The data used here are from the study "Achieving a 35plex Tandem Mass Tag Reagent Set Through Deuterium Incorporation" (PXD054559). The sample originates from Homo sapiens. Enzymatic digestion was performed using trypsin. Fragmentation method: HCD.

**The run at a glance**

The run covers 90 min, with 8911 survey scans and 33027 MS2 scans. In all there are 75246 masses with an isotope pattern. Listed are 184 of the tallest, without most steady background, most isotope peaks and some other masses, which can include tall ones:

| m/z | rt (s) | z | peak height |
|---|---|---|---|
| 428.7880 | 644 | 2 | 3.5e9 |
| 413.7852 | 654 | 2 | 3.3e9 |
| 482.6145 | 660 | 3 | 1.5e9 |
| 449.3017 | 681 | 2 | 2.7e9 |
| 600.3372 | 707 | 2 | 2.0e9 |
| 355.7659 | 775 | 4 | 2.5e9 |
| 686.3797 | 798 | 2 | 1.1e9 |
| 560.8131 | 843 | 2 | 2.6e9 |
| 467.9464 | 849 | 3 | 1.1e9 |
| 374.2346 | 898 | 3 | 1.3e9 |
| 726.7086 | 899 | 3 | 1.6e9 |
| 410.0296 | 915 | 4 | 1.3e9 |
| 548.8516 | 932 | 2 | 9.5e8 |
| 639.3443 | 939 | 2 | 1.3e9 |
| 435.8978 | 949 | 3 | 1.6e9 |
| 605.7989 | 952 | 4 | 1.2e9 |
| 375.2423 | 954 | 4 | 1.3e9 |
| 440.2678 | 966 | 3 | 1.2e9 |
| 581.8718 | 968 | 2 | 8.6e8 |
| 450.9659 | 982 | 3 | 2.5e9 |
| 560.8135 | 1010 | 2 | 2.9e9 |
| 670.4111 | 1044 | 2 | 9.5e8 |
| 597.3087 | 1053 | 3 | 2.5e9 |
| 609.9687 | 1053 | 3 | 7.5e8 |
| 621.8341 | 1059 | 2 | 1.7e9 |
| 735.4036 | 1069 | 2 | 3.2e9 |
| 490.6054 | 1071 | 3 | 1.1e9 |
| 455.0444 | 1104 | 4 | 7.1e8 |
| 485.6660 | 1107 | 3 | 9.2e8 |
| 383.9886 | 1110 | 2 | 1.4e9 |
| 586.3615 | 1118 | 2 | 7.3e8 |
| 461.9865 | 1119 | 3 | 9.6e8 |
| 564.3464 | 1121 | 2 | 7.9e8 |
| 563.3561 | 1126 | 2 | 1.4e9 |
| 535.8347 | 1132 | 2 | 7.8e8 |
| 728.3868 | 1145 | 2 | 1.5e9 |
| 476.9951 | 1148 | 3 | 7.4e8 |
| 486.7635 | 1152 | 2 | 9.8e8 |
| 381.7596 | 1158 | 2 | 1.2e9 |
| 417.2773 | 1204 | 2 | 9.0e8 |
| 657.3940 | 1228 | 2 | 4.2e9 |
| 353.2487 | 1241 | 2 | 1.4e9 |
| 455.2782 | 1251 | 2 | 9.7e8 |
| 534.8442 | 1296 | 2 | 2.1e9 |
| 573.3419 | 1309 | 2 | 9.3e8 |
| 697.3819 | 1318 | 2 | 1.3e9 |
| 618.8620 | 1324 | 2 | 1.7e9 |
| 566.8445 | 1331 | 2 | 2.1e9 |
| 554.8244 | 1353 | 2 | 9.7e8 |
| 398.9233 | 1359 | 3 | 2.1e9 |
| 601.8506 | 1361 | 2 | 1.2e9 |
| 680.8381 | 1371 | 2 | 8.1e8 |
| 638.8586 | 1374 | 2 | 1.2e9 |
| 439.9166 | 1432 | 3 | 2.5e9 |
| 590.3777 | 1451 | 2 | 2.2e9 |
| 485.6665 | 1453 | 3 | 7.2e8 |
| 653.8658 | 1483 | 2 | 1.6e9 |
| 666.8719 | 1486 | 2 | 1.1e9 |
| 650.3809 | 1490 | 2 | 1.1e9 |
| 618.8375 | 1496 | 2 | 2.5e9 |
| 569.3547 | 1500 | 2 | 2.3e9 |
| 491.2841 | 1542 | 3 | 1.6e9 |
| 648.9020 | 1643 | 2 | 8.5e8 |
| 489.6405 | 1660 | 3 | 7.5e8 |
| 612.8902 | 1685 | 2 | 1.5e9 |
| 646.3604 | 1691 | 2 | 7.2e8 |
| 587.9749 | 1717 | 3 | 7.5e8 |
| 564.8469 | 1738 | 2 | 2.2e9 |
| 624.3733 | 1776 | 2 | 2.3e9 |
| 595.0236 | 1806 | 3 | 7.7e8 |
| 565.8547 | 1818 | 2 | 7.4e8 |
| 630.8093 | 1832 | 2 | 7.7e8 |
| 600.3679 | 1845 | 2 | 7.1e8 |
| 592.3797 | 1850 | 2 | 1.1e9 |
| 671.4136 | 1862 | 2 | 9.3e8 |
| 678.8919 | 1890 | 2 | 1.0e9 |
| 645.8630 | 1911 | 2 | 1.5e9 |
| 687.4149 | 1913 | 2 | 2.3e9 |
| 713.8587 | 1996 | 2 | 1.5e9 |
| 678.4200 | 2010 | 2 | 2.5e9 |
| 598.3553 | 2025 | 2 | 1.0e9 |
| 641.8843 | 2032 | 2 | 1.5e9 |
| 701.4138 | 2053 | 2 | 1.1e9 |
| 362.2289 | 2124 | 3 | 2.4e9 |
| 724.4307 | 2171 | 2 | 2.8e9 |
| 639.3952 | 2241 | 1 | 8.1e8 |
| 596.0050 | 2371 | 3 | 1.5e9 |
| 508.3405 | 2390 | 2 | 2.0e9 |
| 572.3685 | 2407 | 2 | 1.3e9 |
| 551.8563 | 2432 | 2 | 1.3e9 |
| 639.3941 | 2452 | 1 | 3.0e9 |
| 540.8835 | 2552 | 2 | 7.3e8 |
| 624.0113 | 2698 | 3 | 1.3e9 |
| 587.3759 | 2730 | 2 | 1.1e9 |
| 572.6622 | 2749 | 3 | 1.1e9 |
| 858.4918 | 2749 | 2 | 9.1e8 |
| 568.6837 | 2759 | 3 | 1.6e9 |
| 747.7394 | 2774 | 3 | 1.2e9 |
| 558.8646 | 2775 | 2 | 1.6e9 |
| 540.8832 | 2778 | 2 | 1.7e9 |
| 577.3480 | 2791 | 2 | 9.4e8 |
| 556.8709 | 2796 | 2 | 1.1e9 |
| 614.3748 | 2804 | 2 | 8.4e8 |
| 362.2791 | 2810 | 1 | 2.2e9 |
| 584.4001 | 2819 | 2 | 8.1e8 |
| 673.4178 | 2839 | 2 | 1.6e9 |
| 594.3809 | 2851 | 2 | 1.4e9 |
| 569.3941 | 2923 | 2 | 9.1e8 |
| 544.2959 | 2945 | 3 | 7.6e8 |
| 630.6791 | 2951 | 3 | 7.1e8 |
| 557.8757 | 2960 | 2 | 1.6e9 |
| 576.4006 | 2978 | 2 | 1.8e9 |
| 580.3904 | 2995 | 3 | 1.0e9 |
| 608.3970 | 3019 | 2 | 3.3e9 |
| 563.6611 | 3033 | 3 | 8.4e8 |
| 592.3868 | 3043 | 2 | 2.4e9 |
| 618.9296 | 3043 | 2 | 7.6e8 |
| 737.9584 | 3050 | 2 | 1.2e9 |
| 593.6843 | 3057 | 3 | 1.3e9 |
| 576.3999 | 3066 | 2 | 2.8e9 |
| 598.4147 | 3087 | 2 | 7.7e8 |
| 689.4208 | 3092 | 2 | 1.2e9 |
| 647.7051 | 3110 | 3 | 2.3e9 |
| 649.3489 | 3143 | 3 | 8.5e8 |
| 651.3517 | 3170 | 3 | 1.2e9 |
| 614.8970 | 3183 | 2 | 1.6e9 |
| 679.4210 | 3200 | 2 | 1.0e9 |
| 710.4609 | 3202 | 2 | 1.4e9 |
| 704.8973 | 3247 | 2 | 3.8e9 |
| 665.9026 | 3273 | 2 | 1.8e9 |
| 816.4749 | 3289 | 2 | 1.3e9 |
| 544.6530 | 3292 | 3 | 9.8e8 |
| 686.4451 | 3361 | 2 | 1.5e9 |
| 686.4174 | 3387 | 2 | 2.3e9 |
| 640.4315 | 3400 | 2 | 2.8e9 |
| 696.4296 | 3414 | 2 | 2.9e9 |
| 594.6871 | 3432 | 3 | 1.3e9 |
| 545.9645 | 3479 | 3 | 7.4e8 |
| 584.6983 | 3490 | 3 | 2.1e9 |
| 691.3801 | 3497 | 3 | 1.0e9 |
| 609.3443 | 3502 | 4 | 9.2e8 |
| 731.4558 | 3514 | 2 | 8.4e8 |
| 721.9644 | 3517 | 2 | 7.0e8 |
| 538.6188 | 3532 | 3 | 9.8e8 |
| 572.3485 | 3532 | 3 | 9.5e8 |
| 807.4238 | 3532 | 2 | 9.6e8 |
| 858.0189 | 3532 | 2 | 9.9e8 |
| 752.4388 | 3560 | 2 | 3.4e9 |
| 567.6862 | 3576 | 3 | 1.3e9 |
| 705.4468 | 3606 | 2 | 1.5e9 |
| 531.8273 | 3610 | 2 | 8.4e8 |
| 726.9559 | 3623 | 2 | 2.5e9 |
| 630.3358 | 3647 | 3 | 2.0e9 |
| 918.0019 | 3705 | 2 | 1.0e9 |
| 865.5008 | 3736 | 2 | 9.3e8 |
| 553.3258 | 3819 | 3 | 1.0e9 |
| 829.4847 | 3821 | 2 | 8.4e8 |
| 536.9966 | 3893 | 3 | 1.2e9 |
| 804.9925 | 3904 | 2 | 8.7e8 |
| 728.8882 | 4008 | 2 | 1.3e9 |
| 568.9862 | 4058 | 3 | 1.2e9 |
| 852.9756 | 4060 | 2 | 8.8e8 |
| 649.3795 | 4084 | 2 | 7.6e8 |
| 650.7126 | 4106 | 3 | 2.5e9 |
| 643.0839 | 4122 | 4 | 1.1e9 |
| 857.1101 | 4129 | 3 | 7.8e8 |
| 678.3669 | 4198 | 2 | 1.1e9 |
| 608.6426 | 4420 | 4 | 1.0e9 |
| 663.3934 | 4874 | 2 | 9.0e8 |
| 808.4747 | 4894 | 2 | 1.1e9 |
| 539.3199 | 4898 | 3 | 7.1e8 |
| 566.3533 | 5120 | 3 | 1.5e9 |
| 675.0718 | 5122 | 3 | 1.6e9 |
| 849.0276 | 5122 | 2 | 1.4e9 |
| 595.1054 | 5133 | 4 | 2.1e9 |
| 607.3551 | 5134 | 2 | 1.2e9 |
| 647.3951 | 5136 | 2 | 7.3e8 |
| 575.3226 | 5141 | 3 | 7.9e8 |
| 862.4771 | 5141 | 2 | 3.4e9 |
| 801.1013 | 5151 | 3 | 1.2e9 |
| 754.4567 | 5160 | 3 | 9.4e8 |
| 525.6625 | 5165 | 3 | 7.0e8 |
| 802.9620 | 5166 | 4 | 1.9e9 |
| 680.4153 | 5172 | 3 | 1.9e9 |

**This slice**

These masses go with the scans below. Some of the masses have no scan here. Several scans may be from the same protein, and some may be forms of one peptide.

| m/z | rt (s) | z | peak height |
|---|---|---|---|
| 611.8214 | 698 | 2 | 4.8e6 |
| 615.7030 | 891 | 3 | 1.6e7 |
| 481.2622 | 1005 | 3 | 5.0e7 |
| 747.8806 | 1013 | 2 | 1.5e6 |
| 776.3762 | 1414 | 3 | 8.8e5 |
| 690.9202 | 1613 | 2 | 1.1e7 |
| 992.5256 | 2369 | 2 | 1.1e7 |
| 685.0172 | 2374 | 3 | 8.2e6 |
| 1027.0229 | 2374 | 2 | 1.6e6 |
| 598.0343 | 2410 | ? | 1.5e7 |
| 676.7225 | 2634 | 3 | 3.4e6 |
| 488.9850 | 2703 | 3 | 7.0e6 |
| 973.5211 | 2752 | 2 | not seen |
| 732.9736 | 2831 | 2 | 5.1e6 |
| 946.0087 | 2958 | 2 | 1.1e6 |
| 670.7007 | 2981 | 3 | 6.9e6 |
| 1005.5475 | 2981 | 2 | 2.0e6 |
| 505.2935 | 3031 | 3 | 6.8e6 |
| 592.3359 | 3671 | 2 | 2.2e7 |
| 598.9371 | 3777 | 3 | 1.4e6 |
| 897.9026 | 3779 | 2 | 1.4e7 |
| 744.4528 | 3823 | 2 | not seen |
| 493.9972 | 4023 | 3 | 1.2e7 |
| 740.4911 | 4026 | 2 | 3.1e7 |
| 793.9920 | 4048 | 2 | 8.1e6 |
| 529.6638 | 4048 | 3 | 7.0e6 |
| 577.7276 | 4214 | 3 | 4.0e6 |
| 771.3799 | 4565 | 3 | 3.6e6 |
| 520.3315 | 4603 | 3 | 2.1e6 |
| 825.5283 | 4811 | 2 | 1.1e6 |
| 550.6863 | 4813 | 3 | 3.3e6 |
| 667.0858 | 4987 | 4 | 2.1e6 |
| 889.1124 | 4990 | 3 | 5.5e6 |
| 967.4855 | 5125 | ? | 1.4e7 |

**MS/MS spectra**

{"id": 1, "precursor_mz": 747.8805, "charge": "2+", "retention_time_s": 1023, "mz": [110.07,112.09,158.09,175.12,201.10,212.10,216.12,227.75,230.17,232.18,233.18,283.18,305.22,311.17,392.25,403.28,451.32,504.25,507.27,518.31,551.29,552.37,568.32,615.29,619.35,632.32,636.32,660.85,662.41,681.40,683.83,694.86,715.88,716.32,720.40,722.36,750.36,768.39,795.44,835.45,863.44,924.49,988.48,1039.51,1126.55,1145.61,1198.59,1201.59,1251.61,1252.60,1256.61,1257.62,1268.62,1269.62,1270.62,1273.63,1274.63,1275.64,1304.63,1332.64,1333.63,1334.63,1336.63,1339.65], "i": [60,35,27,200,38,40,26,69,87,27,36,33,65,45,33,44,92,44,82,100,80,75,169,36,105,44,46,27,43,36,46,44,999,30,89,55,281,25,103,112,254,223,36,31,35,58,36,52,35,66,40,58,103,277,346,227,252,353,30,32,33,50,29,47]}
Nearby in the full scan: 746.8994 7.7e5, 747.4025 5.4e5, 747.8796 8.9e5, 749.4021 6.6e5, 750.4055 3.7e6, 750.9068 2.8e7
Identified fragments:
175.12: y1 +R
632.32: y6
988.48: y9 +ENI
392.25: b1 +(tmtpro)-S
507.27: b2 +D
636.32: b3 +E
750.36: b4 +N
863.44: b5 +I
158.09: y1-NH3
568.32: y6-CH4SO
615.29: y6-NH3
681.40: y7-CH4SO
795.44: y8-CH4SO
924.49: y9-CH4SO
1039.51: y10-CH4SO
722.36: a4
835.45: a5
715.88: precursor-CH4SO++
112.09: immonium R-NH3
305.22: tag ion
Likeliest peptide: (tmtpro)-SDENIPGGVM(ox)R
P(correct): 0.99
Close rivals: n/a
From: Carboxypeptidase D (CPD, O75976)

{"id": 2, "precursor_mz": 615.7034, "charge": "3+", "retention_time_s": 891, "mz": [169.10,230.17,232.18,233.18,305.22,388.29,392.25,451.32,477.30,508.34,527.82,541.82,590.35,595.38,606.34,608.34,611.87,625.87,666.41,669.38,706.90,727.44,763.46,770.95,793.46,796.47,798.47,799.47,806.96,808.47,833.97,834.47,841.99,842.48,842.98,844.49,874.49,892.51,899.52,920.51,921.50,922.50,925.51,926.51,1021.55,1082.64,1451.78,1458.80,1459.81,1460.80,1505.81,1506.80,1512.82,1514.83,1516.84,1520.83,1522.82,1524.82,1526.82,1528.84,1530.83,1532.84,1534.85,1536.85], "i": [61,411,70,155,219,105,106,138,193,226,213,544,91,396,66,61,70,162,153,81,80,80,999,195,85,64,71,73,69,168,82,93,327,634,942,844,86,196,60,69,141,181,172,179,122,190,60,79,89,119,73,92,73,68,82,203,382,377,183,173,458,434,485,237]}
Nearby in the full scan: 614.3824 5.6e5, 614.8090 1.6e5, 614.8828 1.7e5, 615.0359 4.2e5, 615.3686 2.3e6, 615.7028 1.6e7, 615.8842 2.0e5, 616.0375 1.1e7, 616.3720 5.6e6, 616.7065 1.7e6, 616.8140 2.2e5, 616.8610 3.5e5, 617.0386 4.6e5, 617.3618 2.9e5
Identified fragments:
451.32: y1 +K(tmtpro)
508.34: y2 +G
595.38: y3 +S
666.41: y4 +A
763.46: y5 +P
892.51: y6 +E
1021.55: y7 +E
727.44: y8++ +K(tmtpro)
392.25: b1 +(tmtpro)-S
477.30: b3++ +K(tmtpro)E
1082.64: b4 +E
541.82: b4++
590.35: b5++ +P
625.87: b6++ +A
669.38: b7++ +S
874.49: y6-H2O
305.22: tag ion
Likeliest peptide: (tmtpro)-SK(tmtpro)EEPASGK(tmtpro)
P(correct): 0.99
Close rivals: n/a
From: Eukaryotic translation initiation factor 4E transporter (EIF4ENIF1, Q9NRA8)

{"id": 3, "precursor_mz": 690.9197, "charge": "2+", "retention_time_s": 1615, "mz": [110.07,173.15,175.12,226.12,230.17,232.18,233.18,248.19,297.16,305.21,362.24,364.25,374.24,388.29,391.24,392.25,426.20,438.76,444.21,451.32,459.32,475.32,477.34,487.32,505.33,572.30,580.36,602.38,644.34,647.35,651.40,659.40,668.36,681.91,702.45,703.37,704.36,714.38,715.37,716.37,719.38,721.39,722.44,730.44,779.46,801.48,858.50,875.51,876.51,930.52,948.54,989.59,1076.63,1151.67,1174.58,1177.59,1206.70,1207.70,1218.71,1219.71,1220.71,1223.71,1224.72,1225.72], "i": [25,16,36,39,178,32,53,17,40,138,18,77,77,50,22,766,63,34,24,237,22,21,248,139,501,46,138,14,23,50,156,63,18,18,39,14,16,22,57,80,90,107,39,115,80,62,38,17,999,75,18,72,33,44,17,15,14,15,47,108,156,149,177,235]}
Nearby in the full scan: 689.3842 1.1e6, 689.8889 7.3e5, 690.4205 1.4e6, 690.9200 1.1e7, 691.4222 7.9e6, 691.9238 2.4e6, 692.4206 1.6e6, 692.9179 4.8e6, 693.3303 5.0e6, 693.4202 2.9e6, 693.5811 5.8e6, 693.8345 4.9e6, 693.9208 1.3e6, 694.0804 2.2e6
Identified fragments:
451.32: y1 +K(tmtpro)
580.36: y2 +E
651.40: y3 +A
722.44: y4 +A
779.46: y5 +G
876.51: y6 +P
438.76: y6++
989.59: y7 +I
392.25: b1 +(tmtpro)-S
505.33: b2 +I
602.38: b3 +P
659.40: b4 +G
730.44: b5 +A
801.48: b6 +A
930.52: b7 +E
858.50: y6-H2O
487.32: b2-H2O
364.25: a1
477.34: a2
702.45: a5
681.91: precursor-H2O++
226.12: int(PGA)
297.16: int(PGAA)
426.20: int(PGAAE)
305.21: tag ion
Likeliest peptide: (tmtpro)-SIPGAAEK(tmtpro)
P(correct): 0.99
Close rivals: n/a
From: G2 and S phase-expressed protein 1 (GTSE1, Q9NYZ3)

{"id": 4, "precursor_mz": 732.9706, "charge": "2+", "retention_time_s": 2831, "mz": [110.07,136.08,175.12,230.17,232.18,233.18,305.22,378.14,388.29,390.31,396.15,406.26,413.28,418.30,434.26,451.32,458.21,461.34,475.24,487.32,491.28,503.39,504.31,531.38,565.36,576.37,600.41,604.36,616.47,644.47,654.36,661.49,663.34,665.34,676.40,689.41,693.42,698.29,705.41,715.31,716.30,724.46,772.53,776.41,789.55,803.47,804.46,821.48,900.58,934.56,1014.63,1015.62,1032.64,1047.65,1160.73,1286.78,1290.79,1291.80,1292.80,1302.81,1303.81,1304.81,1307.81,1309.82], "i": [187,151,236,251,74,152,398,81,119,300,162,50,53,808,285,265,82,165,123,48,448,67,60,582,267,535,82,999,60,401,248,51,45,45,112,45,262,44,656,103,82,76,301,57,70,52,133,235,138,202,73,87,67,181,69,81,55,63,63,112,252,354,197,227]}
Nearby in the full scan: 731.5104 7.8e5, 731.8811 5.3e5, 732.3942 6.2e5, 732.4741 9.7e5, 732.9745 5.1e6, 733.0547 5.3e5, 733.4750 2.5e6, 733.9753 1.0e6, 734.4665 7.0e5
Identified fragments:
451.32: y1 +K(tmtpro)
565.36: y2 +N
693.42: y3 +Q
821.48: y4 +Q
934.56: y5 +I
1047.65: y6 +L
418.30: b1 +(tmtpro)-L
531.38: b2 +L
644.47: b3 +I
772.53: b4 +Q
900.58: b5 +Q
1014.63: b6 +N
676.40: y3-NH3
803.47: y4-H2O
804.46: y4-NH3
390.31: a1
503.39: a2
616.47: a3
724.46: precursor-NH3++
305.22: tag ion
Likeliest peptide: (tmtpro)-LLIQQNK(tmtpro)
P(correct): 0.60
Close rivals: (tmtpro)-LLLQQNK(tmtpro), 0.35
From: Procollagen-lysine,2-oxoglutarate 5-dioxygenase 1 (PLOD1, Q02809) (or a close relative)

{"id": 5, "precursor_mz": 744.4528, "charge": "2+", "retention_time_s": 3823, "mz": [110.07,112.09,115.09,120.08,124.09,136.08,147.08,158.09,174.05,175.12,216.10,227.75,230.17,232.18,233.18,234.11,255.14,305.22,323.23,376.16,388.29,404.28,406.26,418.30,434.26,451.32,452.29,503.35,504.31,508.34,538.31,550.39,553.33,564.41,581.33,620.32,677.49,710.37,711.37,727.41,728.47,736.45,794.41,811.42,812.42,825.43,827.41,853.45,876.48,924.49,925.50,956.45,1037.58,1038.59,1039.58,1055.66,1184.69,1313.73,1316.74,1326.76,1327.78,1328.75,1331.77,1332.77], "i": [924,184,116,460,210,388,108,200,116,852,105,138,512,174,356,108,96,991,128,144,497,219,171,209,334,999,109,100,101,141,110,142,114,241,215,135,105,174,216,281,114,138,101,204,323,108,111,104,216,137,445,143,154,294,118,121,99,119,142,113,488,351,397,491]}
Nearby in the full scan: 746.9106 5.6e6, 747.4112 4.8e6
Identified fragments:
451.32: y1 +K(tmtpro)
564.41: y2 +I
677.49: y3 +L
434.26: b1 +(tmtpro)-E
581.33: b2 +F
710.37: b3 +E
811.42: b4 +T
924.49: b5 +L
1037.58: b6 +I
406.26: a1
553.33: a2
120.08: immonium F
305.22: tag ion
Likeliest peptide: (tmtpro)-EFETLIK(tmtpro)
P(correct): 0.70
Close rivals: n/a
From: Carboxypeptidase D (CPD, O75976), if the peptide is right

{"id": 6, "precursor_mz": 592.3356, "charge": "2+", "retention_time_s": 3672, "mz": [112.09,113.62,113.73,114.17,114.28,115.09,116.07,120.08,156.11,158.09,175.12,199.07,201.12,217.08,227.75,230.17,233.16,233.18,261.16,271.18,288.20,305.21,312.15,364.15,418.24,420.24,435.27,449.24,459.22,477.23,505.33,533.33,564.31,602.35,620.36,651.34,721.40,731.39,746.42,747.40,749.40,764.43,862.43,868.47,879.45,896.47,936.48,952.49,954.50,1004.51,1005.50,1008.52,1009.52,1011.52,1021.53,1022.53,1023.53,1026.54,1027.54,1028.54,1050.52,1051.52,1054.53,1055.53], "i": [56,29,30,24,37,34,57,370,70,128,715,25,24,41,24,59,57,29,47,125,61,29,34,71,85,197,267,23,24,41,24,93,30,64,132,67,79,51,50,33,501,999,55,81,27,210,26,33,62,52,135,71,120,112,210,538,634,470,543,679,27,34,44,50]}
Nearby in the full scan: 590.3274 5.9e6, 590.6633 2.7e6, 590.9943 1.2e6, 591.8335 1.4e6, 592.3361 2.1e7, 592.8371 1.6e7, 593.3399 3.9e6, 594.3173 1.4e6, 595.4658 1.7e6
Identified fragments:
175.12: y1 +R
288.20: y2 +L
435.27: y3 +F
564.31: y4 +E
651.34: y5 +S
764.43: y6 +L
420.24: b1 +(tmtpro)-D
533.33: b2 +L
620.36: b3 +S
749.40: b4 +E
896.47: b5 +F
158.09: y1-NH3
271.18: y2-NH3
418.24: y3-NH3
746.42: y6-H2O
747.40: y6-NH3
602.35: b3-H2O
731.39: b4-H2O
505.33: a2
721.40: a4
868.47: a5
199.07: int(SE-H2O)
201.12: int(LS)
217.08: int(SE)
233.16: int(FL-CO)
261.16: int(FL)
364.15: int(SEF)
477.23: int(LSEF)
112.09: immonium R-NH3
120.08: immonium F
305.21: tag ion
Likeliest peptide: (tmtpro)-DLSEFLR
P(correct): 0.99
Close rivals: n/a
From: Carboxypeptidase D (CPD, O75976)

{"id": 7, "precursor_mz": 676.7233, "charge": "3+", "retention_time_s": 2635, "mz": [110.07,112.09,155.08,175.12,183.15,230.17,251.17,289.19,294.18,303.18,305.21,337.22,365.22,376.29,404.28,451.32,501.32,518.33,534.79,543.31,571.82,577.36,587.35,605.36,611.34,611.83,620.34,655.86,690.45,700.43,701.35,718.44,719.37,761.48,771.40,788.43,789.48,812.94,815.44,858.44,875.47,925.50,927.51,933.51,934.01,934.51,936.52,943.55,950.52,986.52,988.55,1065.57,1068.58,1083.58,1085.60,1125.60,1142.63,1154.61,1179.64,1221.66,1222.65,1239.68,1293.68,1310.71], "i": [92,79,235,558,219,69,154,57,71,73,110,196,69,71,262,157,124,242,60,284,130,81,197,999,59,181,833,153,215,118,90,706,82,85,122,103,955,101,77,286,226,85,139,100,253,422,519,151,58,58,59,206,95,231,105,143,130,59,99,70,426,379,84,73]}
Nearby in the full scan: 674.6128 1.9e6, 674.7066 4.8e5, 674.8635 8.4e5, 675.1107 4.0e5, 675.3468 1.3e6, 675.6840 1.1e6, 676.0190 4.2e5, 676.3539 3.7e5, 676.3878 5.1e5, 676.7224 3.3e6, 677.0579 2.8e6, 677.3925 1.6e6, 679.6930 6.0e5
Identified fragments:
175.12: y1 +R
501.32: y4 +GLR
251.17: y4++
788.43: y7 +GTE
875.47: y8 +S
988.55: y9 +I
1085.60: y10 +P
543.31: y10++
1142.63: y11 +G
571.82: y11++
1239.68: y12 +P
620.34: y12++
1310.71: y13 +A
655.86: y13++
812.94: y16++ +NSL
404.28: b1 +(tmtpro)-V
518.33: b2 +N
605.36: b3 +S
718.44: b4 +L
789.48: b5 +A
943.55: b7 +PG
771.40: y7-NH3
858.44: y8-NH3
1068.58: y10-NH3
534.79: y10-NH3++
1125.60: y11-NH3
1221.66: y12-H2O
1222.65: y12-NH3
611.34: y12-H2O++
611.83: y12-NH3++
1293.68: y13-NH3
587.35: b3-H2O
700.43: b4-H2O
376.29: a1
577.36: a3
690.45: a4
761.48: a5
155.08: int(PG)
365.22: int(PGPI)
112.09: immonium R-NH3
305.21: tag ion
Likeliest peptide: (tmtpro)-VNSLAPGPISGTEGLRR
P(correct): 0.99
Close rivals: n/a
From: Peroxisomal 2,4-dienoyl-CoA reductase [(3E)-enoyl-CoA-producing] (DECR2, Q9NUI1)

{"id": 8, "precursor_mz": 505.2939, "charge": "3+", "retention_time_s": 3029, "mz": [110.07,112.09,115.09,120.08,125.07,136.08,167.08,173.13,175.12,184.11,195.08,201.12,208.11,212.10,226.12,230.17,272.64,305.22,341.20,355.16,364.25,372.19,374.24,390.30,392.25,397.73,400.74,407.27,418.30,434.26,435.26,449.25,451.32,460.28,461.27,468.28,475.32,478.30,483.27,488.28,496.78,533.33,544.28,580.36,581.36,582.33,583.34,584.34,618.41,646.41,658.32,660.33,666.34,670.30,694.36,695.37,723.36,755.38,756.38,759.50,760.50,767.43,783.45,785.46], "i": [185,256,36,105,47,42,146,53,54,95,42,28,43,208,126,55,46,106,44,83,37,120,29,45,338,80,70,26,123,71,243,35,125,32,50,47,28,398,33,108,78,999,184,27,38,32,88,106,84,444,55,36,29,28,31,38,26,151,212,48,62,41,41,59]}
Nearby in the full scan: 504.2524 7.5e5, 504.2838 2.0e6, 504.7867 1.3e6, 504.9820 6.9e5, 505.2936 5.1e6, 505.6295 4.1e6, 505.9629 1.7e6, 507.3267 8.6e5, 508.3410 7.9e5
Identified fragments: none made
Likeliest peptide: unassigned

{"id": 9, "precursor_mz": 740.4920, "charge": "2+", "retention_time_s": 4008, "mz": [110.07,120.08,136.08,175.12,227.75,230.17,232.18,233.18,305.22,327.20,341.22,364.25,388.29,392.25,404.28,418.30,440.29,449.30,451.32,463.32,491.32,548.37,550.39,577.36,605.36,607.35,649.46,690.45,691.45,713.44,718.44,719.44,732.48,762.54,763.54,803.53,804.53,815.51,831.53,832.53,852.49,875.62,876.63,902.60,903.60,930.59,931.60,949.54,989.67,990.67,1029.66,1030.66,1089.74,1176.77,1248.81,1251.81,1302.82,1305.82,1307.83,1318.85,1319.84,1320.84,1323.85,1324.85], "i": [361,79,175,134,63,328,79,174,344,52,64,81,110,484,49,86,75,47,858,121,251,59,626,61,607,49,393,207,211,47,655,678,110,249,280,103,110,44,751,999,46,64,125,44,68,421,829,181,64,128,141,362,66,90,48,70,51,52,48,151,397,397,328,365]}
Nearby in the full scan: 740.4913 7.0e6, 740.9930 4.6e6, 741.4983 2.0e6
Identified fragments:
451.32: y1 +K(tmtpro)
550.39: y2 +V
649.46: y3 +V
762.54: y4 +L
875.62: y5 +L
989.67: y6 +N
392.25: b1 +(tmtpro)-S
491.32: b2 +V
605.36: b3 +N
718.44: b4 +L
831.53: b5 +L
930.59: b6 +V
1029.66: b7 +V
364.25: a1
463.32: a2
577.36: a3
690.45: a4
803.53: a5
902.60: a6
327.20: int(VNL)
341.22: int(NLL)
440.29: int(VNLL)
305.22: tag ion
Likeliest peptide: (tmtpro)-SVNLLVVK(tmtpro)
P(correct): 0.99
Close rivals: n/a
From: Cytoskeleton-associated protein 5 (CKAP5, Q14008)

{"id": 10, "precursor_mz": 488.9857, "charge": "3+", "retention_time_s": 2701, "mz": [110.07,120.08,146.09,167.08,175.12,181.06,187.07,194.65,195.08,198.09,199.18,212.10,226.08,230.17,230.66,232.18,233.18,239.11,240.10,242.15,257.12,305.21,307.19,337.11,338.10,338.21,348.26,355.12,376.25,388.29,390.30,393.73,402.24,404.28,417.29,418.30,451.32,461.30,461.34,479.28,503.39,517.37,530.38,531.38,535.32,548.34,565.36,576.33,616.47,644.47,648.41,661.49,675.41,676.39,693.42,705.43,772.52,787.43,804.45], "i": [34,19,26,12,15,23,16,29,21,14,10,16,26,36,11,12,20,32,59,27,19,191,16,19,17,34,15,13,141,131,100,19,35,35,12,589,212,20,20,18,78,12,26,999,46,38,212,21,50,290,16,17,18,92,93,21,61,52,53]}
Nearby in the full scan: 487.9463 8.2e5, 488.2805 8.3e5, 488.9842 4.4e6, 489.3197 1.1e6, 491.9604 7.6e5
Identified fragments:
451.32: y1 +K(tmtpro)
565.36: y2 +N
693.42: y3 +Q
418.30: b1 +(tmtpro)-L
531.38: b2 +L
644.47: b3 +I
772.52: b4 +Q
548.34: y2-NH3
675.41: y3-H2O
676.39: y3-NH3
804.45: y4-NH3
390.30: a1
503.39: a2
616.47: a3
242.15: int(IQ)
257.12: int(QQ)
305.21: tag ion
Likeliest peptide: (tmtpro)-LLIQQNK(tmtpro)
P(correct): 0.60
Close rivals: (tmtpro)-LLLQQNK(tmtpro), 0.35
From: Procollagen-lysine,2-oxoglutarate 5-dioxygenase 1 (PLOD1, Q02809) (or a close relative)

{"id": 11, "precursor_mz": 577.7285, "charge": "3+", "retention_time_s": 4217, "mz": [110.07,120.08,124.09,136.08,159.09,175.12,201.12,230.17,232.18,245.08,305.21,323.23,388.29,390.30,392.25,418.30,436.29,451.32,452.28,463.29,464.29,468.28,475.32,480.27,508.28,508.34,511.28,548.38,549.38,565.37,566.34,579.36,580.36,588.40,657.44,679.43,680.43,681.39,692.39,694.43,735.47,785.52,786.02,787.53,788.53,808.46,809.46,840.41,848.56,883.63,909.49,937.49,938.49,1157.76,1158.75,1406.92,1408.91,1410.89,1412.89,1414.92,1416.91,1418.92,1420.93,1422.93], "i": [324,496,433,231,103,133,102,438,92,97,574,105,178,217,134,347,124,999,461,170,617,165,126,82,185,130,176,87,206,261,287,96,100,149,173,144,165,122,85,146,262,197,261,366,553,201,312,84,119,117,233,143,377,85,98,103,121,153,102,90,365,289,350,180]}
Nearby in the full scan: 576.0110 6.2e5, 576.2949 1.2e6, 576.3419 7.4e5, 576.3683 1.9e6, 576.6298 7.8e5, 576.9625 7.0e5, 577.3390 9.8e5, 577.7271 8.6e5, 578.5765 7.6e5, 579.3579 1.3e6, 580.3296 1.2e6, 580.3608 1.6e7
Identified fragments:
451.32: y1 +K(tmtpro)
883.63: y2 +K(tmtpro)
452.28: b1 +(tmtpro)-F
565.37: b2 +L
735.47: b4 +GL
848.56: b5 +I
120.08: immonium F
305.21: tag ion
Likeliest peptide: (tmtpro)-FLGLIK(tmtpro)K(tmtpro)
P(correct): 0.50
Close rivals: (tmtpro)-FLGLLK(tmtpro)K(tmtpro), 0.45
From: Cytoskeleton-associated protein 5 (CKAP5, Q14008) (or a close relative)

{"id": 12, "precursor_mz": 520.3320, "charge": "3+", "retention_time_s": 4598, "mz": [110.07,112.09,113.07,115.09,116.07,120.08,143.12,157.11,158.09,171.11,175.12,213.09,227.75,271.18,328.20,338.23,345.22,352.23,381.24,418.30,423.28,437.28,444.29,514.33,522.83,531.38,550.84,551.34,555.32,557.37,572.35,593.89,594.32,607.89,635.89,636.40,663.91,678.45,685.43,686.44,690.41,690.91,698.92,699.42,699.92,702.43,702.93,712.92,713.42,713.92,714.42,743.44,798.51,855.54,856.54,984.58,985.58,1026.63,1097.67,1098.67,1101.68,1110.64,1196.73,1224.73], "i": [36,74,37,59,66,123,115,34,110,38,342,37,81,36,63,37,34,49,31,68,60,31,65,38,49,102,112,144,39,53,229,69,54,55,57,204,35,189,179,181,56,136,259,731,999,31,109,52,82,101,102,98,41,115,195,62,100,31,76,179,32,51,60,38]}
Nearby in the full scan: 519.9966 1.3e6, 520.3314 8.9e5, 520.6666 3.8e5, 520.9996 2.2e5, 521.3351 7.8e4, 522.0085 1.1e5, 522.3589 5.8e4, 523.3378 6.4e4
Identified fragments:
175.12: y1 +R
345.22: y3 +GL
572.35: y6 +GGL
685.43: y7 +L
798.51: y8 +I
855.54: y9 +G
984.58: y10 +E
1097.67: y11 +L
352.23: b3++ +(tmtpro)-RLE
437.28: b5++ +GI
550.84: b8++ +LGG
635.89: b10++ +LG
157.11: y1-H2O
158.09: y1-NH3
271.18: y2-NH3
328.20: y3-NH3
555.32: y6-NH3
557.37: b2-NH3
743.44: b4-NH3
1026.63: b7-NH3
1196.73: b9-NH3
514.33: precursor-NH3+++
112.09: immonium R-NH3
551.34: b8++ isotope
636.40: b10++ isotope
686.44: y7 isotope
856.54: y9 isotope
985.58: y10 isotope
1098.67: y11 isotope
Likeliest peptide: (tmtpro)-RLEGILGGLGLR via the M+1 peak
P(correct): 0.99
Close rivals: n/a
From: Haloacid dehalogenase-like hydrolase domain-containing protein 3 (HDHD3, Q9BSH5)

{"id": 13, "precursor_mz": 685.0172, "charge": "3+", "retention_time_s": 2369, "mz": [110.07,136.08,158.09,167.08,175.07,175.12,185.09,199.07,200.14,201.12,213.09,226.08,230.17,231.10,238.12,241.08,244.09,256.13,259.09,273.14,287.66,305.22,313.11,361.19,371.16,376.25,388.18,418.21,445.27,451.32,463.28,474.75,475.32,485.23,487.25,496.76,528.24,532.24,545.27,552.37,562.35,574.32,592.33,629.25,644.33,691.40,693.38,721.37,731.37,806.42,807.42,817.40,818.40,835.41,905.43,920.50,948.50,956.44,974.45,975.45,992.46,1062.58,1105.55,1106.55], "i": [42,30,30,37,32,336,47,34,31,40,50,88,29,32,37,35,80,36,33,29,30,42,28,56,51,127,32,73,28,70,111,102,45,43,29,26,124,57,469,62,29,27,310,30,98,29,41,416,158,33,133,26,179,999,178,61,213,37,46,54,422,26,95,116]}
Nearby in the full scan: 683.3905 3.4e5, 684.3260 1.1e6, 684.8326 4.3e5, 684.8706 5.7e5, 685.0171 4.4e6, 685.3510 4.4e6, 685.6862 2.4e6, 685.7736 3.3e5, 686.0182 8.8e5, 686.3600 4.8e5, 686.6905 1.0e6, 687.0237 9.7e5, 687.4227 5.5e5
Identified fragments:
175.12: y1 +R
361.19: y3 +AD
545.27: y5 +PS
273.14: y5++
644.33: y6 +V
731.37: y7 +S
818.40: y8 +S
905.43: y9 +S
992.46: y10 +S
1105.55: y11 +L
376.25: b1 +(tmtpro)-A
463.28: b2 +S
592.33: b3 +E
721.37: b4 +E
835.41: b5 +N
948.50: b6 +L
158.09: y1-NH3
528.24: y5-NH3
974.45: y10-H2O
445.27: b2-H2O
574.32: b3-H2O
817.40: b5-H2O
807.42: a5
920.50: a6
167.08: int(PS-H2O)
175.07: int(SS)
185.09: int(PS)
201.12: int(LS)
226.08: int(EN-H2O)
231.10: int(EE-CO)
238.12: int(PSA-H2O)
241.08: int(EE-H2O)
244.09: int(EN)
256.13: int(PSA)
259.09: int(EE)
371.16: int(PSAD)
305.22: tag ion
975.45: y10-H2O isotope
1106.55: y11 isotope
Likeliest peptide: (tmtpro)-ASEENLLSSSSVPSADR
P(correct): 0.99
Close rivals: n/a
From: Eukaryotic translation initiation factor 4E transporter (EIF4ENIF1, Q9NRA8)

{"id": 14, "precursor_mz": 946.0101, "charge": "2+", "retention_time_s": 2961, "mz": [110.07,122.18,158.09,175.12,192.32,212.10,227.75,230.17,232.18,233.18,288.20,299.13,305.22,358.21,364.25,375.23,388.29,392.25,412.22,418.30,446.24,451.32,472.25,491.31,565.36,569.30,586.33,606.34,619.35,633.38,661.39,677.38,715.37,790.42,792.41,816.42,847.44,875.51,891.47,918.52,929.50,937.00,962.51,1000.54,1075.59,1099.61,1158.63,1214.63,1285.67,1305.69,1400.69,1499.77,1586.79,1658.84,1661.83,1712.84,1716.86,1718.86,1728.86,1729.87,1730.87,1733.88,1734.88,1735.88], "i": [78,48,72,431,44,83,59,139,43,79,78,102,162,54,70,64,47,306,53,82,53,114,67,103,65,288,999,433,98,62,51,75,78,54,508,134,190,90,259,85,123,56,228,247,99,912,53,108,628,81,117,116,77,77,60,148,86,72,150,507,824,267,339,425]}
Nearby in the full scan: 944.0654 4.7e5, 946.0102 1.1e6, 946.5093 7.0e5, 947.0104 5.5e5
Identified fragments:
175.12: y1 +R
288.20: y2 +L
375.23: y3 +S
586.33: y5 +PN
715.37: y6 +E
816.42: y7 +T
929.50: y8 +L
1000.54: y9 +A
1099.61: y10 +V
1214.63: y11 +D
1285.67: y12 +A
1400.69: y13 +D
1499.77: y14 +V
392.25: b1 +(tmtpro)-S
491.31: b2 +V
606.34: b3 +D
677.38: b4 +A
792.41: b5 +D
891.47: b6 +V
962.51: b7 +A
1075.59: b8 +L
1305.69: b10 +TE
158.09: y1-NH3
358.21: y3-NH3
472.25: y4-NH3
569.30: y5-NH3
1158.63: b9-H2O
1586.79: b13-NH3
364.25: a1
937.00: precursor-H2O++
212.10: int(PN)
299.13: int(PNS)
412.22: int(PNSL)
Likeliest peptide: (tmtpro)-SVDADVALTEPNSLR
P(correct): 0.99
Close rivals: n/a
From: Procollagen-lysine,2-oxoglutarate 5-dioxygenase 1 (PLOD1, Q02809)

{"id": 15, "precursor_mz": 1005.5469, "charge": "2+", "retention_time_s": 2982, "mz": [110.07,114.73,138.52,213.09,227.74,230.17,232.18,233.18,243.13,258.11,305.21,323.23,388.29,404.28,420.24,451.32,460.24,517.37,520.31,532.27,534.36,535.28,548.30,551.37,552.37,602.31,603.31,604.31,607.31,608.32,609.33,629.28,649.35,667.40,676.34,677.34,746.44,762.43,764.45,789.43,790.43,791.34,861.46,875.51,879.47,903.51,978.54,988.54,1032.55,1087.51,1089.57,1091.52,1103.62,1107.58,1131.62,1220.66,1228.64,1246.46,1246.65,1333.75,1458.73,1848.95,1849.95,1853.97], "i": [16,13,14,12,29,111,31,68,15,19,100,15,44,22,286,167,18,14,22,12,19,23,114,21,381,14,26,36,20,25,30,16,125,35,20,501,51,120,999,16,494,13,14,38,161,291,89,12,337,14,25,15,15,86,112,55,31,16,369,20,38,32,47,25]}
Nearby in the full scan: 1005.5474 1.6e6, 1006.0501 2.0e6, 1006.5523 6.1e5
Identified fragments:
451.32: y1 +K(tmtpro)
552.37: y2 +T
667.40: y3 +D
764.45: y4 +P
879.47: y5 +D
978.54: y6 +V
1107.58: y7 +E
1220.66: y8 +I
1333.75: y9 +I
420.24: b1 +(tmtpro)-D
548.30: b2 +Q
677.34: b3 +E
790.43: b4 +I
903.51: b5 +I
1032.55: b6 +E
1131.62: b7 +V
1246.65: b8 +D
1458.73: b10 +PD
534.36: y2-H2O
746.44: y4-H2O
861.46: y5-H2O
1089.57: y7-H2O
1228.64: b8-H2O
520.31: a2
649.35: a3
762.43: a4
875.51: a5
1103.62: a7
213.09: int(DP)
243.13: int(EI)
258.11: int(QE)
305.21: tag ion
Likeliest peptide: (tmtpro)-DQEIIEVDPDTK(tmtpro)
P(correct): 0.99
Close rivals: n/a
From: Small ribosomal subunit protein eS17 (RPS17, P08708)

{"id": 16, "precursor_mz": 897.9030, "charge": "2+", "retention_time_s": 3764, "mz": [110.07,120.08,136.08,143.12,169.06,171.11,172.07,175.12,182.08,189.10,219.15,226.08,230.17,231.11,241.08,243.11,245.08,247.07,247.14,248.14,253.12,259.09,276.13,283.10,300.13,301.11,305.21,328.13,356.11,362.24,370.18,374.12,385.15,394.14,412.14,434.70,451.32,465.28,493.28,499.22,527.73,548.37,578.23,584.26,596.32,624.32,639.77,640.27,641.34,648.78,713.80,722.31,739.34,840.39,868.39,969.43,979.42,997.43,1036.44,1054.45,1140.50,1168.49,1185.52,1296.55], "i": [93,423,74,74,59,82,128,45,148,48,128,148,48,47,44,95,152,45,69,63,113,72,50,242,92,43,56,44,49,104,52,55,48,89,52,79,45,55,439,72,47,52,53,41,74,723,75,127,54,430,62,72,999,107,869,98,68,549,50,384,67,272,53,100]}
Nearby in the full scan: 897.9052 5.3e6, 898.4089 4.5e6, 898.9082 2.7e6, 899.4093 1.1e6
Identified fragments:
182.08: y1 +Y
253.12: y2 +A
362.24: b1 +(tmtpro)-G
493.28: b2 +M
624.32: b3 +M
739.34: b4 +D
868.39: b5 +E
997.43: b6 +E
1054.45: b7 +G
1168.49: b8 +N
1296.55: b9 +Q
979.42: b6-H2O
1036.44: b7-H2O
465.28: a2
596.32: a3
840.39: a5
969.43: a6
1140.50: a8
143.12: int(VA-CO)
171.11: int(VA)
172.07: int(GN)
219.15: int(FV-CO)
241.08: int(EE-H2O)
243.11: int(NQ)
245.08: int(DE)
247.07: int(MD)
247.14: int(FV)
248.14: int(QF-CO)
259.09: int(EE)
276.13: int(QF)
283.10: int(EGN-H2O)
300.13: int(GNQ)
301.11: int(EGN)
356.11: int(DEE-H2O)
374.12: int(DEE)
120.08: immonium F
136.08: immonium Y
305.21: tag ion
Likeliest peptide: (tmtpro)-GMMDEEGNQFVAY
P(correct): 0.99
Close rivals: n/a
From: RNA polymerase II-associated factor 1 homolog (PAF1, Q8N7H5)

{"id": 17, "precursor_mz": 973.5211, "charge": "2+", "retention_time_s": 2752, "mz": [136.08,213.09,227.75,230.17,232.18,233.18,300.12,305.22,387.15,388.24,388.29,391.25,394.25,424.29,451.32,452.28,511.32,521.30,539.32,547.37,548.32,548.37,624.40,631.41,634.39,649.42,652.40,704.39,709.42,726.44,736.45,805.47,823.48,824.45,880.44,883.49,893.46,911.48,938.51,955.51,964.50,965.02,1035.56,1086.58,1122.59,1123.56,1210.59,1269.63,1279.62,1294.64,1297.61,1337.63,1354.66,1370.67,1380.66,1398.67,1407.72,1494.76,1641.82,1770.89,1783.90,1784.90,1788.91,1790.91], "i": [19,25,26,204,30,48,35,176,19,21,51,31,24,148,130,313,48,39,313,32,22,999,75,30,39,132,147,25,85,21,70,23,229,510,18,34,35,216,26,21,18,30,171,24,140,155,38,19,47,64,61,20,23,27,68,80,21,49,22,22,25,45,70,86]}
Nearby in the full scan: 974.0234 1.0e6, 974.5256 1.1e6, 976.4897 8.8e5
Identified fragments:
451.32: y1 +K(tmtpro)
548.37: y2 +P
649.42: y3 +T
736.45: y4 +S
823.48: y5 +S
938.51: y6 +D
1035.56: y7 +P
1122.59: y8 +S
1294.64: y10 +GD
1407.72: y11 +I
1494.76: y12 +S
452.28: b1 +(tmtpro)-F
539.32: b2 +S
652.40: b3 +I
709.42: b4 +G
824.45: b5 +D
911.48: b6 +S
1123.56: b8 +PD
1210.59: b9 +S
1297.61: b10 +S
1398.67: b11 +T
631.41: y3-H2O
805.47: y5-H2O
521.30: b2-H2O
634.39: b3-H2O
893.46: b6-H2O
1279.62: b10-H2O
1380.66: b11-H2O
424.29: a1
511.32: a2
624.40: a3
883.49: a6
1269.63: a10
1370.67: a11
964.50: precursor-H2O++
213.09: int(PD)
300.12: int(DSP)
387.15: int(SPDS)
305.22: tag ion
Likeliest peptide: (tmtpro)-FSIGDSPDSSTPK(tmtpro)
P(correct): 0.99
Close rivals: n/a
From: G2 and S phase-expressed protein 1 (GTSE1, Q9NYZ3)

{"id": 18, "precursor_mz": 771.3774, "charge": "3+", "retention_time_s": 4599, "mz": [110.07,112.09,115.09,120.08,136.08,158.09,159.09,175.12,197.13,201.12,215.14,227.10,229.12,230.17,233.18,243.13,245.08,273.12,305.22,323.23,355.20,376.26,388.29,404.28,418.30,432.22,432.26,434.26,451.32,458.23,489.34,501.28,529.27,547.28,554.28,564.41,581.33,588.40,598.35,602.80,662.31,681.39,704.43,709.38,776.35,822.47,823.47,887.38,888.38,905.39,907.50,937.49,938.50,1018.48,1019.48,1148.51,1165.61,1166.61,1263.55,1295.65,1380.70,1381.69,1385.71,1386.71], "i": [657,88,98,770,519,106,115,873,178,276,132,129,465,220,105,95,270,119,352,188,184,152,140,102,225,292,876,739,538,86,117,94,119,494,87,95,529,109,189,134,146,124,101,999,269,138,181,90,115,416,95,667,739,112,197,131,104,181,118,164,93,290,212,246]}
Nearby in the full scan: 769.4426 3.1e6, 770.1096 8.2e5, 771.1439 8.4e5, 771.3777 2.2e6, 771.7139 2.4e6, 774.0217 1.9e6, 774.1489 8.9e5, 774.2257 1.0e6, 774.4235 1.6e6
Identified fragments:
175.12: y1 +R
432.26: y4 +GTV
547.28: y5 +N(deam)
662.31: y6 +D
776.35: y7 +N
905.39: y8 +E
1018.48: y9 +I
434.26: b1 +(tmtpro)-E
581.33: b2 +F
709.38: b3 +Q
822.47: b4 +L
937.49: b5 +D
1165.61: b7 +LD
158.09: y1-NH3
529.27: y5-H2O
887.38: y8-H2O
681.39: a3
201.12: int(TV)
215.14: int(EI-CO)
229.12: int(LD)
243.13: int(EI)
245.08: int(DE)
112.09: immonium R-NH3
120.08: immonium F
305.22: tag ion
938.50: b5 isotope
Likeliest peptide: (tmtpro)-EFQLDLDEIENDN(deam)GTVR
P(correct): 0.99
Close rivals: n/a
From: Cytoskeleton-associated protein 5 (CKAP5, Q14008)

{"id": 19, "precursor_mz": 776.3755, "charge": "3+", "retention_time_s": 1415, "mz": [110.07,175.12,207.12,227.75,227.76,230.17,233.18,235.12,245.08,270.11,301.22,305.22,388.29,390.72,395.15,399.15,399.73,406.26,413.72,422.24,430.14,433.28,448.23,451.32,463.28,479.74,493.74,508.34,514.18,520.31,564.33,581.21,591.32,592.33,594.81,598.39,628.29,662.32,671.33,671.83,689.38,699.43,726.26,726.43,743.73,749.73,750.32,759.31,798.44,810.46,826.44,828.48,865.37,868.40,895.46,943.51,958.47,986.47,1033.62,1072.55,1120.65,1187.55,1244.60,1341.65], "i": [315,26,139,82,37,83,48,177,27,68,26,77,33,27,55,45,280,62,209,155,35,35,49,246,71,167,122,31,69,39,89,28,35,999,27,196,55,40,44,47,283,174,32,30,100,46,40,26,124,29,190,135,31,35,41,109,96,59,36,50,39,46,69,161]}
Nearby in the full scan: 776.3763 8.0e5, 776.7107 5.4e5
Identified fragments:
451.32: y1 +K(tmtpro)
598.39: y2 +F
699.43: y3 +T
828.48: y4 +E
943.51: y5 +D
1072.55: y6 +E
1244.60: y8 +GD
1341.65: y9 +P
671.33: y9++
868.40: y12++ +PHC(cam)
406.26: b1 +(tmtpro)-T
463.28: b2 +G
592.33: b3 +E
689.38: b4 +P
826.44: b5 +H
413.72: b5++
986.47: b6 +C(cam)
493.74: b6++
628.29: b9++ +PGD
750.32: b11++ +ED
865.37: b13++ +ET
810.46: y4-H2O
662.32: y9-H2O++
564.33: a3
798.44: a5
958.47: a6
207.12: int(PH-CO)
235.12: int(PH)
245.08: int(DE)
270.11: int(PGD)
395.15: int(PHC(cam))
399.15: int(PGDE)
430.14: int(C(cam)PGD)
514.18: int(PGDED)
110.07: immonium H
305.22: tag ion
671.83: y9++ isotope
Likeliest peptide: (tmtpro)-TGEPHC(cam)PGDEDETFK(tmtpro)
P(correct): 0.99
Close rivals: n/a
From: Carboxypeptidase D (CPD, O75976)

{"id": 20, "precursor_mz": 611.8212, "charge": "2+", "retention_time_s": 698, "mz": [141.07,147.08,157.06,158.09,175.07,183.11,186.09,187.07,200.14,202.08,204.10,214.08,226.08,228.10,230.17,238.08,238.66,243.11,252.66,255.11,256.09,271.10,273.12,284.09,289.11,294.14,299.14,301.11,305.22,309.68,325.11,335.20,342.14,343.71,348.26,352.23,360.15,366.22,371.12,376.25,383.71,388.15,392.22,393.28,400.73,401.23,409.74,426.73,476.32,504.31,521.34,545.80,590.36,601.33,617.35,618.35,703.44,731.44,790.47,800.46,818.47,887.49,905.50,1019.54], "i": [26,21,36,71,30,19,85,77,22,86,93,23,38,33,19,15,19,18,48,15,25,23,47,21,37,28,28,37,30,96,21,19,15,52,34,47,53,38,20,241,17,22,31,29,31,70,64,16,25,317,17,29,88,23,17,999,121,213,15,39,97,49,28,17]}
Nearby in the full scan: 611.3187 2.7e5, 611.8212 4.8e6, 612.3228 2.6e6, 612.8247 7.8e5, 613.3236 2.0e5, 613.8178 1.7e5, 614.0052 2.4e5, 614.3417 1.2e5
Identified fragments:
204.10: y2 +AN
376.25: b1 +(tmtpro)-A
504.31: b2 +Q
618.35: b3 +N
731.44: b4 +I
818.47: b5 +S
905.50: b6 +S
1019.54: b7 +N
186.09: y2-H2O
187.07: y2-NH3
301.11: y3-NH3
388.15: y4-NH3
601.33: b3-NH3
800.46: b5-H2O
887.49: b6-H2O
348.26: a1
476.32: a2
590.36: a3
703.44: a4
790.47: a5
147.08: int(SS-CO)
157.06: int(SS-H2O)
175.07: int(SS)
202.08: int(SN)
243.11: int(QN)
255.11: int(SNA-H2O)
271.10: int(SSN-H2O)
273.12: int(SNA)
289.11: int(SSN)
360.15: int(SSNA)
305.22: tag ion
Likeliest peptide: (tmtpro)-AQNISSNAN
P(correct): 0.99
Close rivals: n/a
From: Cytoskeleton-associated protein 5 (CKAP5, Q14008)

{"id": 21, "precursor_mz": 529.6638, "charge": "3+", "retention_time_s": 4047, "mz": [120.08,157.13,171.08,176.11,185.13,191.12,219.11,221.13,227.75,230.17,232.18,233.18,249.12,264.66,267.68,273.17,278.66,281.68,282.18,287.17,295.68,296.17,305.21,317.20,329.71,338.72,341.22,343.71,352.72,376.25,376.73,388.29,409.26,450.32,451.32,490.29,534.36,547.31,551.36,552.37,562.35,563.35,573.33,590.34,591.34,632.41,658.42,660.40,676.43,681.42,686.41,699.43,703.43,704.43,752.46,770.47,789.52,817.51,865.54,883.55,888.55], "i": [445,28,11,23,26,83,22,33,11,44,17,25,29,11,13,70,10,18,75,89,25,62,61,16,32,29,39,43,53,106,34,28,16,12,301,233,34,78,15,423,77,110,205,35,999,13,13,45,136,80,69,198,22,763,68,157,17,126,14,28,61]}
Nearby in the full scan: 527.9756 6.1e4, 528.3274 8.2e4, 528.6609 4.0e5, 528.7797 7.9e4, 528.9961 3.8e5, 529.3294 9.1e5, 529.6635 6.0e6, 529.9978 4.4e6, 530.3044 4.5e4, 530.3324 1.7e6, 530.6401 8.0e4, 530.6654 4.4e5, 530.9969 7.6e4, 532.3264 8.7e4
Identified fragments:
451.32: y1 +K(tmtpro)
552.37: y2 +T
699.43: y3 +F
770.47: y4 +A
883.55: y5 +I
376.25: b1 +(tmtpro)-A
490.29: b2 +N
591.34: b3 +T
704.43: b4 +L
817.51: b5 +I
888.55: b6 +A
534.36: y2-H2O
267.68: y2-H2O++
681.42: y3-H2O
341.22: y3-H2O++
752.46: y4-H2O
376.73: y4-H2O++
865.54: y5-H2O
573.33: b3-H2O
686.41: b4-H2O
563.35: a3
676.43: a4
789.52: a5
157.13: int(IA-CO)
185.13: int(IA)
191.12: int(AF-CO)
219.11: int(AF)
221.13: int(FT-CO)
249.12: int(FT)
120.08: immonium F
305.21: tag ion
Likeliest peptide: (tmtpro)-ANTLIAFTK(tmtpro)
P(correct): 0.99
Close rivals: n/a
From: Mediator of RNA polymerase II transcription subunit 14 (MED14, O60244)

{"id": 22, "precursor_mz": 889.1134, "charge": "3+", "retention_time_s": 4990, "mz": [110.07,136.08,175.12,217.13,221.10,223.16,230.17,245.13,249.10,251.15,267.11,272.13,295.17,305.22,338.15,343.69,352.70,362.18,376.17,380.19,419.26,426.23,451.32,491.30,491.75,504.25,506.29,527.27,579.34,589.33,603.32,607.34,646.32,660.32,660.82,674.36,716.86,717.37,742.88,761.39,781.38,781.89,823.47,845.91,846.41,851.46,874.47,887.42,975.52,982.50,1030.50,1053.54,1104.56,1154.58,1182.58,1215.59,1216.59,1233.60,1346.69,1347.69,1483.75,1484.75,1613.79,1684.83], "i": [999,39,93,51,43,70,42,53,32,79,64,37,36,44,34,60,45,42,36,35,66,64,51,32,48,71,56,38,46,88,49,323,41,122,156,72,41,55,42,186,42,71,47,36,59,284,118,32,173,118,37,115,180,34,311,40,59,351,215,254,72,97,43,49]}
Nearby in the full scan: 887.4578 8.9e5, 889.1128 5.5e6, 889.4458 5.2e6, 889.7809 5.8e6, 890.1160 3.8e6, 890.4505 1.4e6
Identified fragments:
175.12: y1 +R
504.25: y4 +TNN
603.32: y5 +V
674.36: y6 +A
761.39: y7 +S
874.47: y8 +L
975.52: y9 +T
1104.56: y10 +E
1233.60: y11 +E
1346.69: y12 +L
1483.75: y13 +H
419.26: b1 +(tmtpro)-N
506.29: b2 +S
607.34: b3 +T
851.46: b5 +PF
982.50: b6 +M
1053.54: b7 +A
1182.58: b8 +E
660.32: b9++ +H
716.86: b10++ +L
781.38: b11++ +E
845.91: b12++ +E
272.13: y2-NH3
1215.59: y11-H2O
589.33: b3-H2O
887.42: b13-H2O++
579.34: a3
823.47: a5
1154.58: a8
217.13: int(PF-CO)
223.16: int(HL-CO)
245.13: int(PF)
249.10: int(EH-H2O)
251.15: int(HL)
267.11: int(EH)
338.15: int(AEH)
362.18: int(EHL-H2O)
376.17: int(PFM)
380.19: int(EHL)
110.07: immonium H
305.22: tag ion
660.82: b9++ isotope
717.37: b10++ isotope
781.89: b11++ isotope
846.41: b12++ isotope
1216.59: y11-H2O isotope
1347.69: y12 isotope
1484.75: y13 isotope
Likeliest peptide: (tmtpro)-NSTPFMAEHLEETLSAVTNNR
P(correct): 0.99
Close rivals: n/a
From: Eukaryotic translation initiation factor 4E transporter (EIF4ENIF1, Q9NRA8)

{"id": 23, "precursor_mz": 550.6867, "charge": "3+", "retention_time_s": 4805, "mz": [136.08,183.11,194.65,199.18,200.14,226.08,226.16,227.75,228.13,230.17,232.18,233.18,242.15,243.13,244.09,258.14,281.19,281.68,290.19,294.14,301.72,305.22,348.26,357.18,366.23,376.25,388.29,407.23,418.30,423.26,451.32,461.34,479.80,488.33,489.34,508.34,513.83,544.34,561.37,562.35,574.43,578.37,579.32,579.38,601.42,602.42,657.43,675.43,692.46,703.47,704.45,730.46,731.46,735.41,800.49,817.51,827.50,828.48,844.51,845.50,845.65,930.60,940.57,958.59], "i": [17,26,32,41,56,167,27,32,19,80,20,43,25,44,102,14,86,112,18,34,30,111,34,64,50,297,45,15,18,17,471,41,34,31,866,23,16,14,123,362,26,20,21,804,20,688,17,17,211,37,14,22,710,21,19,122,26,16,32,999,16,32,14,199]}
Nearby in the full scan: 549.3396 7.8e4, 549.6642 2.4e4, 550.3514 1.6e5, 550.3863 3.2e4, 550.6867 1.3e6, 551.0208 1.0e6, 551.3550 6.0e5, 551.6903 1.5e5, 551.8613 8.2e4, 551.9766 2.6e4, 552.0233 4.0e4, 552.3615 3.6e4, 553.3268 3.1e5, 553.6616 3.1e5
Identified fragments:
451.32: y1 +K(tmtpro)
226.16: y1++
579.38: y2 +Q
290.19: y2++
692.46: y3 +I
376.25: b1 +(tmtpro)-A
489.34: b2 +I
602.42: b3 +I
731.46: b4 +E
845.50: b5 +N
958.59: b6 +L
561.37: y2-H2O
562.35: y2-NH3
281.68: y2-NH3++
675.43: y3-NH3
827.50: b5-H2O
828.48: b5-NH3
940.57: b6-H2O
348.26: a1
461.34: a2
574.43: a3
703.47: a4
817.51: a5
930.60: a6
200.14: int(NL-CO)
226.08: int(EN-H2O)
228.13: int(NL)
242.15: int(IQ)
243.13: int(IE)
244.09: int(EN)
357.18: int(IEN)
305.22: tag ion
Likeliest peptide: (tmtpro)-AIIENLIQK(tmtpro)
P(correct): 0.99
Close rivals: n/a
From: Carboxypeptidase D (CPD, O75976)

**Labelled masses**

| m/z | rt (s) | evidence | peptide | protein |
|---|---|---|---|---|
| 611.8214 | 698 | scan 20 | (tmtpro)-AQNISSNAN | CKAP5 |
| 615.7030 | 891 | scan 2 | (tmtpro)-SK(tmtpro)EEPASGK(tmtpro) | EIF4ENIF1 |
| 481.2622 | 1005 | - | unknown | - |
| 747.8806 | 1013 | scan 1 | (tmtpro)-SDENIPGGVM(ox)R | CPD |
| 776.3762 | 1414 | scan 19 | (tmtpro)-TGEPHC(cam)PGDEDETFK(tmtpro) | CPD |
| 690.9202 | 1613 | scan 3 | (tmtpro)-SIPGAAEK(tmtpro) | GTSE1 |
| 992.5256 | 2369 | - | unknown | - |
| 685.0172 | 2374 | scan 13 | (tmtpro)-ASEENLLSSSSVPSADR | EIF4ENIF1 |
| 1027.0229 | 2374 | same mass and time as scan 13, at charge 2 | (tmtpro)-ASEENLLSSSSVPSADR | EIF4ENIF1 |
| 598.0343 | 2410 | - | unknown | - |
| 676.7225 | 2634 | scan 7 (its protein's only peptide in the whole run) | (tmtpro)-VNSLAPGPISGTEGLRR | DECR2 (rests on one peptide) |
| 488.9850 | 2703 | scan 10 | (tmtpro)-LLIQQNK(tmtpro) (I or L uncertain) | PLOD1 (or a close relative) |
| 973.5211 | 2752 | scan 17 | (tmtpro)-FSIGDSPDSSTPK(tmtpro) | GTSE1 |
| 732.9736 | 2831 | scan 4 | (tmtpro)-LLIQQNK(tmtpro) (I or L uncertain) | PLOD1 (or a close relative) |
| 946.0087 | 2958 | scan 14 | (tmtpro)-SVDADVALTEPNSLR | PLOD1 |
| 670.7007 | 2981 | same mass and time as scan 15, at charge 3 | (tmtpro)-DQEIIEVDPDTK(tmtpro) | RPS17 |
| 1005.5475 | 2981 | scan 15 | (tmtpro)-DQEIIEVDPDTK(tmtpro) | RPS17 |
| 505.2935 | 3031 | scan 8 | unknown | - |
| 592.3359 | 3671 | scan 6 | (tmtpro)-DLSEFLR | CPD |
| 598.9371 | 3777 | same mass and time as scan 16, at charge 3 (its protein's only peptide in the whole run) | (tmtpro)-GMMDEEGNQFVAY | PAF1 (rests on one peptide) |
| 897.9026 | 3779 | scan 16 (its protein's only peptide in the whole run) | (tmtpro)-GMMDEEGNQFVAY | PAF1 (rests on one peptide) |
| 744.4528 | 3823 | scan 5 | (tmtpro)-EFETLIK(tmtpro) (uncertain) | CPD, if the peptide is right |
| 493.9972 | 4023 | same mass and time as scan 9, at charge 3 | (tmtpro)-SVNLLVVK(tmtpro) | CKAP5 |
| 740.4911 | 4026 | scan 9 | (tmtpro)-SVNLLVVK(tmtpro) | CKAP5 |
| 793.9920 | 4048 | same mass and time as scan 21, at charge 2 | (tmtpro)-ANTLIAFTK(tmtpro) | MED14 |
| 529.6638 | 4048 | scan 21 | (tmtpro)-ANTLIAFTK(tmtpro) | MED14 |
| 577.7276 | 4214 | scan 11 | (tmtpro)-FLGLIK(tmtpro)K(tmtpro) (I or L uncertain) | CKAP5 (or a close relative) |
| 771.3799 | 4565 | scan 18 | (tmtpro)-EFQLDLDEIENDN(deam)GTVR | CKAP5 |
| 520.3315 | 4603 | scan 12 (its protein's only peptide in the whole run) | (tmtpro)-RLEGILGGLGLR via the M+1 peak | HDHD3 (rests on one peptide) |
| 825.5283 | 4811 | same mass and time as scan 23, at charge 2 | (tmtpro)-AIIENLIQK(tmtpro) | CPD |
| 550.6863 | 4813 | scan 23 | (tmtpro)-AIIENLIQK(tmtpro) | CPD |
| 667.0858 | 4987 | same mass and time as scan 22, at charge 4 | (tmtpro)-NSTPFMAEHLEETLSAVTNNR | EIF4ENIF1 |
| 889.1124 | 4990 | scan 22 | (tmtpro)-NSTPFMAEHLEETLSAVTNNR | EIF4ENIF1 |
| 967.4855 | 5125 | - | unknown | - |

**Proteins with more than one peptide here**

- Scans 1, 6, 19 and 23: 4 peptides of Carboxypeptidase D (CPD, O75976). These scans cover residues 304-318, 938-944, 1078-1086 and 1144-1154 of its 1380 residues. Scan 5 may belong here too.
- Scans 2, 13 and 22: 3 peptides of Eukaryotic translation initiation factor 4E transporter (EIF4ENIF1, Q9NRA8). These scans cover residues 453-473, 712-720 and 733-749 of its 985 residues.
- Scans 3 and 17: 2 peptides of G2 and S phase-expressed protein 1 (GTSE1, Q9NYZ3). These scans cover residues 247-254 and 475-487 of its 739 residues.
- Scans 4, 10 and 14: 2 peptides of Procollagen-lysine,2-oxoglutarate 5-dioxygenase 1 (PLOD1, Q02809). These scans cover residues 380-401 of its 727 residues. 1 of the peptides could also come from a close relative.
- Scans 9, 11, 18 and 20: 4 peptides of Cytoskeleton-associated protein 5 (CKAP5, Q14008). These scans cover residues 49-55, 1442-1450, 1483-1499 and 1667-1674 of its 2032 residues. 1 of the peptides could also come from a close relative.